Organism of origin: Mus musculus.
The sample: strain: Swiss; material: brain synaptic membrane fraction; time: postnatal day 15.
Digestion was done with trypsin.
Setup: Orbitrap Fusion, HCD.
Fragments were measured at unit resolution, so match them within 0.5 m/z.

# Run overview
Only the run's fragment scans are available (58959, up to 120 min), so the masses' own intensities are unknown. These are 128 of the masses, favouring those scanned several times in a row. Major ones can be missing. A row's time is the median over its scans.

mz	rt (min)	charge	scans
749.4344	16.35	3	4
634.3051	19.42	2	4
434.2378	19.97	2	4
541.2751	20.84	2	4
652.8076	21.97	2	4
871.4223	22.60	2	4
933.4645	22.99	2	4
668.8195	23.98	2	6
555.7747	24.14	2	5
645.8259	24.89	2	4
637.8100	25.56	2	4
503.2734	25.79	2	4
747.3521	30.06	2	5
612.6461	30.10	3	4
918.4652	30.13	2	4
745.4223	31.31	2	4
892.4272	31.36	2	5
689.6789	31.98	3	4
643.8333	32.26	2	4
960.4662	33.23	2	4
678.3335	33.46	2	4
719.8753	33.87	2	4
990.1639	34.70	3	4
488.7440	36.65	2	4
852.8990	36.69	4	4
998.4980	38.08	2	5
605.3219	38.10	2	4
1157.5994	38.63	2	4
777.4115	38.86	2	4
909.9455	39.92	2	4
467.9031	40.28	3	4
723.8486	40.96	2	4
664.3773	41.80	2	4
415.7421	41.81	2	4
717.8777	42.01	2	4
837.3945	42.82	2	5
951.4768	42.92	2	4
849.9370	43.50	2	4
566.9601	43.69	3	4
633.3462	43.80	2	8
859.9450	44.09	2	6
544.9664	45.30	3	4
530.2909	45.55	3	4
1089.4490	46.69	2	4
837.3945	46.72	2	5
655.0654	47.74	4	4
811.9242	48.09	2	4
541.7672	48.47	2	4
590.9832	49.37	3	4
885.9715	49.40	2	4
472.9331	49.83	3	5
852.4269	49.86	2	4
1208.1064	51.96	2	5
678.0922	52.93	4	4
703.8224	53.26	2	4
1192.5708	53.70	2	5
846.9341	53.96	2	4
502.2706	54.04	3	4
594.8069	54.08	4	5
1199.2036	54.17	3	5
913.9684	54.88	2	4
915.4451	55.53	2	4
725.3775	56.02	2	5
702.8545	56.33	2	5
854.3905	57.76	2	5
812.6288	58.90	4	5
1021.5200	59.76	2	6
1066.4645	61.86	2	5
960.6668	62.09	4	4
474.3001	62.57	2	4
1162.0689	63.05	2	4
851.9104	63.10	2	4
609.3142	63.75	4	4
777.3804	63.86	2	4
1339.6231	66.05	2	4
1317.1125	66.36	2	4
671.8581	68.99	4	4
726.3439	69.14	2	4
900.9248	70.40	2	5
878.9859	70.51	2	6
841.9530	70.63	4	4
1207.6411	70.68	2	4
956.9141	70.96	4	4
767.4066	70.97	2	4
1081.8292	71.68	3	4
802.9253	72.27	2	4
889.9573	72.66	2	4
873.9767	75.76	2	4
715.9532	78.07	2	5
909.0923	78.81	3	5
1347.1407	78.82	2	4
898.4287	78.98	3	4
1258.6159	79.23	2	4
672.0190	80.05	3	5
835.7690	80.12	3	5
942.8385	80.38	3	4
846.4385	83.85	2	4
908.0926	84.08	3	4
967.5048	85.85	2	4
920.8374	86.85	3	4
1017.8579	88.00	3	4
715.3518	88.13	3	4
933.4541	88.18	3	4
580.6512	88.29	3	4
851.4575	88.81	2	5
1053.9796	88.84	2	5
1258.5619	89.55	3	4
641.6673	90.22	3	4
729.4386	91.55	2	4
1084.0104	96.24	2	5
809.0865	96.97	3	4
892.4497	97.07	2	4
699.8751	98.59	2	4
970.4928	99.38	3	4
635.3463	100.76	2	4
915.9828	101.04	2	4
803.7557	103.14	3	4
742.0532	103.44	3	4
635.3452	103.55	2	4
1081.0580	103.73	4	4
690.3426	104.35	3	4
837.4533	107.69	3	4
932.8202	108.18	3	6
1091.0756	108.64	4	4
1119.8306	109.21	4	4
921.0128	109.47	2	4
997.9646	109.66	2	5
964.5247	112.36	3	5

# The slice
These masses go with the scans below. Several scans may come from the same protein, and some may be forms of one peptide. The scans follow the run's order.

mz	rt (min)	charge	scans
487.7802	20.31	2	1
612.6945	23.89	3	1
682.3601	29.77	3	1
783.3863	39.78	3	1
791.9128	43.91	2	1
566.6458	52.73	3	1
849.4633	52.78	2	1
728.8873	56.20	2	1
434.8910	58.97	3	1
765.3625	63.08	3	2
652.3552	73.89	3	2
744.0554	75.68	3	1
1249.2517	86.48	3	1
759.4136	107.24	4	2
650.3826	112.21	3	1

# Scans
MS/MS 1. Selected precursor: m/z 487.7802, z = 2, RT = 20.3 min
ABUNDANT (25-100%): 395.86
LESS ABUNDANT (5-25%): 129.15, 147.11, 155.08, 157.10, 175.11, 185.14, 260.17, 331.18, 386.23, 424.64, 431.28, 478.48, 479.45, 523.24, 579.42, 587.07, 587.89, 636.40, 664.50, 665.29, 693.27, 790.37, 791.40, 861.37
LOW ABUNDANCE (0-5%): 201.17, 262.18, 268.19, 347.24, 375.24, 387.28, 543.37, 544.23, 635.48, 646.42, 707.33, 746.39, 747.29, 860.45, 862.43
Suggested sequence: LAPGLHGGPR (prob. 0.99)
Peak labels: 175.11: y1; 185.14: b2; 262.18: y5(2+); 347.24: y7(2+); 386.23: y4; 395.86: y8(2+); 431.28: y9(2+); 523.24: y5; 636.40: y6; 646.42: b7; 693.27: y7; 790.37: y8; 791.40: y8 M+1; 861.37: y9; 862.43: y9 M+1

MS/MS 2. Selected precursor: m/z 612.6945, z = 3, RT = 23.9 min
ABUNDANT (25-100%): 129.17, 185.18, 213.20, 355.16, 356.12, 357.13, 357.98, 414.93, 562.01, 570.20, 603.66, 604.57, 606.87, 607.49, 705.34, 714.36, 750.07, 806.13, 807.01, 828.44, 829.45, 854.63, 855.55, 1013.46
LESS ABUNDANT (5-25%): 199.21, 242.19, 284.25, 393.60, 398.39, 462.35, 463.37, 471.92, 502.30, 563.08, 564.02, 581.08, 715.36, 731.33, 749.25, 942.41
Suggested sequence: KPLIGTVVAKDPDKAQR (prob. 0.90)
Peak labels: 355.16: b7(2+); 462.35: y13(3+); 502.30: y4; 562.01: b11(2+); 570.20: y16(3+); 606.87: precursor-H2O(3+); 714.36: y6; 715.36: y6 M+1; 749.25: y14(2+); 806.13: y15(2+); 854.63: y16(2+)

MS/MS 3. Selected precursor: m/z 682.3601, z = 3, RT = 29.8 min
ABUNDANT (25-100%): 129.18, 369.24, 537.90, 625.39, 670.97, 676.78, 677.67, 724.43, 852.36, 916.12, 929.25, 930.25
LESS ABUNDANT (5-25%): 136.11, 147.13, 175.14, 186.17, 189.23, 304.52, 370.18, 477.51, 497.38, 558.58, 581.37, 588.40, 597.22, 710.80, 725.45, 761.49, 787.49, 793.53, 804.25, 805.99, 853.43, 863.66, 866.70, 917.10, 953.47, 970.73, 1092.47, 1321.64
Suggested sequence: STMDARPAVYTQVQKPPR (prob. 0.99)
Peak labels: 136.11: Imm-Y; 175.14: y1; 189.23: b2; 369.24: y3; 370.18: y3 M+1; 477.51: y8(2+); 497.38: y4; 537.90: y14(3+) or b10-H2O(2+); 588.40: b11-H2O(2+); 597.22: b11(2+); 625.39: y5; 710.80: b13(2+); 724.43: y6; 725.45: y6 M+1; 761.49: y13-H2O(2+); 805.99: y14(2+); 852.36: y7; 853.43: y7 M+1; 863.66: y15(2+); 929.25: y16(2+); 953.47: y8; 970.73: y17-H2O(2+); 1092.47: b10; 1321.64: b12

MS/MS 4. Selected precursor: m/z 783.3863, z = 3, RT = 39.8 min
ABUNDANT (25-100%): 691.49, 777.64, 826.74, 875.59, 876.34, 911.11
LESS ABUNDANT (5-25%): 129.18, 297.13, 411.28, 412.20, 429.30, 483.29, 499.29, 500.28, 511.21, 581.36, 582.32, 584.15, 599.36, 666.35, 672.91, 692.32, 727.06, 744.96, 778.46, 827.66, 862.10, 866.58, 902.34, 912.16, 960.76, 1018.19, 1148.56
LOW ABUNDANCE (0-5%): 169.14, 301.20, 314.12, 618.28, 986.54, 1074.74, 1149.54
Suggested sequence: QGQDVAPPPNPVPQRTS[Phospho]PTGPK (prob. 0.85); else QGQDVAPPPNPVPQRT[Phospho]SPTGPK (prob. 0.10)
Peak labels, assuming the first: 129.18: y1-H2O; 169.14: b2-NH3; 297.13: b3-NH3; 301.20: y3; 314.12: b3; 411.28: b4-H2O; 412.20: b4-NH3; 429.30: b4; 499.29: y5; 511.21: b5-NH3; 581.36: b6-H2O; 582.32: b6-NH3; 584.15: y16(3+); 599.36: b6; 666.35: y6; 672.91: y12(2+); 777.64: precursor-H2O(3+); 826.74: y15(2+) or y16-H3PO4(2+); 862.10: y17-H3PO4(2+); 866.58: y16-H2O(2+); 875.59: y16(2+); 902.34: y17-H2O(2+) or y17-NH3(2+); 911.11: y17(2+); 960.76: y18(2+); 986.54: b10-H2O; 1018.19: y19(2+); 1148.56: y10

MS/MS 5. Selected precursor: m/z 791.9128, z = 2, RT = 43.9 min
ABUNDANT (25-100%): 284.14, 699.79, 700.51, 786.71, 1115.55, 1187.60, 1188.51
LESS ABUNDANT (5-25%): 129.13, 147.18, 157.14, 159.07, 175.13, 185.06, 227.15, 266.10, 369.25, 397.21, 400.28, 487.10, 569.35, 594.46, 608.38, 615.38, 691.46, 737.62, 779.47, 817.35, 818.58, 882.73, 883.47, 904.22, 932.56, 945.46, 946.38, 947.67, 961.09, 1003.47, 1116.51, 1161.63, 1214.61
Suggested sequence: ALPSVGLQSDQSPQR (prob. 0.99)
Peak labels: 157.14: a2 or y1-H2O; 175.13: y1; 185.06: b2; 369.25: b4; 400.28: y3; 615.38: y5; 699.79: y13(2+); 817.35: y7; 945.46: y8; 1115.55: y10; 1116.51: y10 M+1; 1214.61: y11

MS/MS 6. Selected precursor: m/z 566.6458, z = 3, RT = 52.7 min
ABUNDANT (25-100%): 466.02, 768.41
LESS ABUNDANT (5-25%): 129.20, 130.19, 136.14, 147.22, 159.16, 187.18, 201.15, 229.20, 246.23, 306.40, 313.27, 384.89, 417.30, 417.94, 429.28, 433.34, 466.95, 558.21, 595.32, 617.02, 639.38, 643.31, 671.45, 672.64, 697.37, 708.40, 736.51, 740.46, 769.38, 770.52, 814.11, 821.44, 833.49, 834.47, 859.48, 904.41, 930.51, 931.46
Suggested sequence: ASNRPLEPPSEFIIK (prob. 0.99)
Peak labels: 129.20: y1-H2O; 147.22: y1; 159.16: b2; 187.18: y3(2+); 384.89: b7(2+); 417.30: y7(2+); 429.28: b4; 433.34: b8(2+); 466.02: y8(2+); 639.38: b6; 736.51: y6; 740.46: a7; 768.41: b7; 769.38: b7 M+1; 814.11: y14(2+); 833.49: y7; 834.47: y7 M+1; 930.51: y8; 931.46: y8 M+1

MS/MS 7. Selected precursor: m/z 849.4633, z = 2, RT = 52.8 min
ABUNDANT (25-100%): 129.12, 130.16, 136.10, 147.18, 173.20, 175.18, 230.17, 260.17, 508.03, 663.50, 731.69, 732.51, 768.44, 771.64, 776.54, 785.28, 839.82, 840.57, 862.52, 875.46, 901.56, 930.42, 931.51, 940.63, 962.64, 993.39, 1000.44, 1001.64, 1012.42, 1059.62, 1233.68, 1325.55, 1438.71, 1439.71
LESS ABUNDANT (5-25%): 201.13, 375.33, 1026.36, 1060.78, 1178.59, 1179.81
Same neutral mass as scan 6, in a different charge state and at about the same time. Shared peaks include that scan's b7, y1 and y8.
Suggested sequence: ASNRPLEPPSEFIIK (prob. 0.99)
Peak labels: 129.12: y1-H2O; 147.18: y1; 260.17: y2; 663.50: b12(2+); 768.44: b7; 776.54: b14(2+); 840.57: precursor-H2O(2+); 930.42: y8; 962.64: b9; 1059.62: y9; 1060.78: y9 M+1; 1178.59: b11; 1325.55: b12; 1438.71: b13; 1439.71: b13 M+1

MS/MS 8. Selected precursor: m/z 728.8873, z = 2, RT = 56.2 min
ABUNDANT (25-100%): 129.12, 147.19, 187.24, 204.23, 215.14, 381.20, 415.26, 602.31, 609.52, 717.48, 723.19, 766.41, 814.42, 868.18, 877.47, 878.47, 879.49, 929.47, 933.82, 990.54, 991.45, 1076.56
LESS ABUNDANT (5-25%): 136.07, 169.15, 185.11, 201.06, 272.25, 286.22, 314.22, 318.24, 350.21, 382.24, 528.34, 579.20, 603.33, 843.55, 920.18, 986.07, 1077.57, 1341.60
Suggested sequence: TLAELYGAKEPPAP (prob. 0.99)
Peak labels: 136.07: Imm-Y; 169.15: y2-H2O; 187.24: a2 or y2; 215.14: b2; 286.22: b3; 381.20: y4; 382.24: y4 M+1; 415.26: b4; 528.34: b5; 766.41: y8; 929.47: y9; 1076.56: b10; 1077.57: b10 M+1; 1341.60: b13

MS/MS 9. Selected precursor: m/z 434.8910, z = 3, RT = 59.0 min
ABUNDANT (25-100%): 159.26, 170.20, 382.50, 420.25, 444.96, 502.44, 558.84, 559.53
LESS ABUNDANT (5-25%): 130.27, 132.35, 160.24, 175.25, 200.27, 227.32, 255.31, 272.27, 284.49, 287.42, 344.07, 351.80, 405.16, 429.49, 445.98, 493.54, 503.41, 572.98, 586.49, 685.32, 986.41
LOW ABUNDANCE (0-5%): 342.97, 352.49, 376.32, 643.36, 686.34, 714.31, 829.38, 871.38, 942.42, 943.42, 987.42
Suggested sequence: MADQAAREAALR (prob. 0.35)
Peak labels: 175.25: y1 or a2; 420.25: y8-H2O(2+); 429.49: y8(2+); 493.54: y9(2+); 559.53: y5; 586.49: y11(2+)

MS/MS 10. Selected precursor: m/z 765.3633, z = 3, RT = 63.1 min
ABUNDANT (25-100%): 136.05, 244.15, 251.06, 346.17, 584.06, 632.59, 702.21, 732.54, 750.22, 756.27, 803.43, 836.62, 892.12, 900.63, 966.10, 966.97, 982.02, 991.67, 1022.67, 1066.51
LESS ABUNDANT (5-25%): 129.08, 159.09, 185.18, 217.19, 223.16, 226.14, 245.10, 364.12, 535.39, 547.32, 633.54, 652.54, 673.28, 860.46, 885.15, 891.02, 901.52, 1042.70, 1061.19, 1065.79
Suggested sequence: YSIMQGEYRDTFTIETDPK (prob. 0.99)
Peak labels: 129.08: y1-H2O; 136.05: Imm-Y; 223.16: a2; 226.14: y2-H2O; 244.15: y2; 251.06: b2; 346.17: b3-H2O; 364.12: b3; 584.06: y10(2+); 673.28: b11(2+); 702.21: y6; 803.43: y7; 836.62: y14(2+); 900.63: y15(2+); 966.10: y16(2+); 1022.67: y17(2+); 1065.79: y18(2+) or b18-H2O(2+)

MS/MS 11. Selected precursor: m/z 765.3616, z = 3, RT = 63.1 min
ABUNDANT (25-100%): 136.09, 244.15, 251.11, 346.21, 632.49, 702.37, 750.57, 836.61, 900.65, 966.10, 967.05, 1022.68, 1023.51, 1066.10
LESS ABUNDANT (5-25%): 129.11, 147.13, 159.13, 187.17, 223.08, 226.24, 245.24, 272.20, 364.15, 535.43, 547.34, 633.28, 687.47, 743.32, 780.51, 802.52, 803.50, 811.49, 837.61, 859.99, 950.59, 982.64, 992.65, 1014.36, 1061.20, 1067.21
Same precursor as scan 10 and at about the same time. The peaks in common include scan 10's b3, y2, y6, y7, y14(2+), y15(2+), y16(2+) and y17(2+).
Suggested sequence: YSIMQGEYRDTFTIETDPK (prob. 0.99)
Peak labels: 129.11: y1-H2O; 136.09: Imm-Y; 147.13: y1; 223.08: a2; 226.24: y2-H2O; 244.15: y2; 251.11: b2; 346.21: b3-H2O; 364.15: b3; 702.37: y6; 743.32: y12(2+); 803.50: y7; 836.61: y14(2+); 900.65: y15(2+); 950.59: y8; 966.10: y16(2+); 1022.68: y17(2+); 1066.10: y18(2+)

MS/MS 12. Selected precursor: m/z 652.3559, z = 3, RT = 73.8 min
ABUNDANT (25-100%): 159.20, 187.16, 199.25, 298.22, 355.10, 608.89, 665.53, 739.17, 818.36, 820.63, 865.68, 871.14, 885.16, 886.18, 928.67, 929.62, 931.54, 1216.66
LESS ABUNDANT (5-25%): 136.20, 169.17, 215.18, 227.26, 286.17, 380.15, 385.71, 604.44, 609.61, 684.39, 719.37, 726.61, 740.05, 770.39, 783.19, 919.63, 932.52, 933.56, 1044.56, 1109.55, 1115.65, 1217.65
Suggested sequence: VSEYFLTALIVDKNTNK (prob. 0.99)
Peak labels: 136.20: Imm-Y; 159.20: a2; 169.17: b2-H2O; 187.16: b2; 298.22: b3-H2O; 604.44: y5; 608.89: y11(2+); 665.53: y12(2+); 719.37: y6; 739.17: y13(2+) or b6; 818.36: y7; 820.63: y14(2+); 885.16: y15(2+); 919.63: y16-H2O(2+); 928.67: y16(2+); 931.54: y8; 932.52: y8 M+1; 1044.56: y9; 1115.65: y10; 1216.66: y11; 1217.65: y11 M+1

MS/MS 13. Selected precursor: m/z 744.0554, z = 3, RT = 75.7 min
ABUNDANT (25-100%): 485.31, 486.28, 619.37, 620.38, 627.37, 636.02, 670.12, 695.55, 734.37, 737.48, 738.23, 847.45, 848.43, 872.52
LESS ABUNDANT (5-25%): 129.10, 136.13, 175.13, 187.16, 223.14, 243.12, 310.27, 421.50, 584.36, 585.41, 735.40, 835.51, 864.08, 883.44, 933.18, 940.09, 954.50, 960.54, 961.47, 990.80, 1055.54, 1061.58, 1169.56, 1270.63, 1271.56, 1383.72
Suggested sequence: SYTFRVEATNTLIDPAYLR (prob. 0.99)
Peak labels: 136.13: Imm-Y; 175.13: y1; 223.14: a2; 310.27: y5(2+); 585.41: b10(2+); 619.37: y5; 620.38: y5 M+1; 636.02: b11(2+); 734.37: y6; 735.40: y6 M+1; 738.23: precursor-H2O(3+); 847.45: y7; 848.43: y7 M+1; 883.44: b7; 940.09: y16(2+); 954.50: b8; 960.54: y8; 990.80: y17(2+); 1055.54: b9; 1061.58: y9; 1169.56: b10; 1270.63: b11; 1271.56: b11 M+1; 1383.72: b12

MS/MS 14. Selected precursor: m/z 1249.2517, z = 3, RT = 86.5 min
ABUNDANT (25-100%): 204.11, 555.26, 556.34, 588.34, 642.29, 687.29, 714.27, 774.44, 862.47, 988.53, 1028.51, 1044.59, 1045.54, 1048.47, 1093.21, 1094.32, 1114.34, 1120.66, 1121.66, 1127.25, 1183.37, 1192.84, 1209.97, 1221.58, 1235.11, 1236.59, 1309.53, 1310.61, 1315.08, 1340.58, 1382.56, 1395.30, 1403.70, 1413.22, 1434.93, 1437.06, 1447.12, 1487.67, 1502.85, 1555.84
Suggested sequence: SALEIHEQLVTYDEEGGGEMDTTSYDVSVLNSVR at M+2 (prob. 0.60)
Peak labels: 588.34: y5; 687.29: y6; 774.44: y7; 988.53: y9; 1120.66: b10; 1121.66: b10 M+1; 1221.58: b11; 1555.84: y14

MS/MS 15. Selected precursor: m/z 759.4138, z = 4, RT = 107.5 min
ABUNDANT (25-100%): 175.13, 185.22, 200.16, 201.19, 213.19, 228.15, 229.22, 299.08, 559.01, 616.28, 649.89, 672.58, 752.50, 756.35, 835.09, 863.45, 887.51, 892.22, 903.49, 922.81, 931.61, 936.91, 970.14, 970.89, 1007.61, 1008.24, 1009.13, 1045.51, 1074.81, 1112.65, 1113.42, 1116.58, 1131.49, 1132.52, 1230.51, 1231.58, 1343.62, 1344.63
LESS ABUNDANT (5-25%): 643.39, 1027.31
Suggested sequence: no confident match

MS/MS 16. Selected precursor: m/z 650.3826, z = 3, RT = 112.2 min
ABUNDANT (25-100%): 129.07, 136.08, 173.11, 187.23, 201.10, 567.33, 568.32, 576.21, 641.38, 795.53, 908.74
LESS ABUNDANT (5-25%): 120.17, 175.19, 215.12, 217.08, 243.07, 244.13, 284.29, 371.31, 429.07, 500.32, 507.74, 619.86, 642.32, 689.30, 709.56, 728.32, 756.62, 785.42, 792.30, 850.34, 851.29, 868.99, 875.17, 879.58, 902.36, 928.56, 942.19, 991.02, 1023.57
Suggested sequence: LSEAVLLESVLEVPVPVR (prob. 0.90)
Peak labels: 173.11: a2; 175.19: y1; 201.10: b2; 284.29: y5(2+); 371.31: y3; 500.32: b5; 567.33: y5; 568.32: y5 M+1; 795.53: y7; 875.17: y16(2+); 908.74: y8

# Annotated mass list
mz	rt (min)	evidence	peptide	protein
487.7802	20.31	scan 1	LAPGLHGGPR	Cdh5
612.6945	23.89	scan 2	KPLIGTVVAKDPDKAQR	Cdh5
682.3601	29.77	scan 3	STMDARPAVYTQVQKPPR	Cdh5
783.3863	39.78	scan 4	QGQDVAPPPNPVPQRTS[Phospho]PTGPK (site uncertain)	Mapre3
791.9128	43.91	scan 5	ALPSVGLQSDQSPQR	Slc4a3
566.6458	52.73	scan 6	ASNRPLEPPSEFIIK	Cdh24
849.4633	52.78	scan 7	ASNRPLEPPSEFIIK	Cdh24
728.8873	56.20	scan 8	TLAELYGAKEPPAP	Cdh24
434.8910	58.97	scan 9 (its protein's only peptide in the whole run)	MADQAAREAALR (only a guess)	gag-pro-pol, if the peptide is right (rests on one peptide)
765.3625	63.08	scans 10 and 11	YSIMQGEYRDTFTIETDPK	Cdh5
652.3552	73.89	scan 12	VSEYFLTALIVDKNTNK	Cdh5
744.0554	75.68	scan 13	SYTFRVEATNTLIDPAYLR	Cdh24
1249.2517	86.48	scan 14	SALEIHEQLVTYDEEGGGEMDTTSYDVSVLNSVR at M+2 (uncertain)	Cdh5, if the peptide is right
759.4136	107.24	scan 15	unlabelled	-
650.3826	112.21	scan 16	LSEAVLLESVLEVPVPVR	Slc4a3

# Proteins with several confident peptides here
- Scans 1, 2, 3, 10, 11 and 12: 5 peptides of Cadherin-5 (Cdh5, P55284). These scans cover residues 111-127, 293-311, 386-402 and 676-703 of its 784 residues. Scan 14 may belong here too.
- Scans 5 and 16: 2 peptides of Anion exchange protein 3 (Slc4a3, P16283). These scans cover residues 187-201 and 535-552 of its 1227 residues.
- Scans 6, 7, 8 and 13: 3 peptides of Cadherin-24 (Cdh24, Q6PFX6). These scans cover residues 125-139, 333-351 and 768-781 of its 781 residues.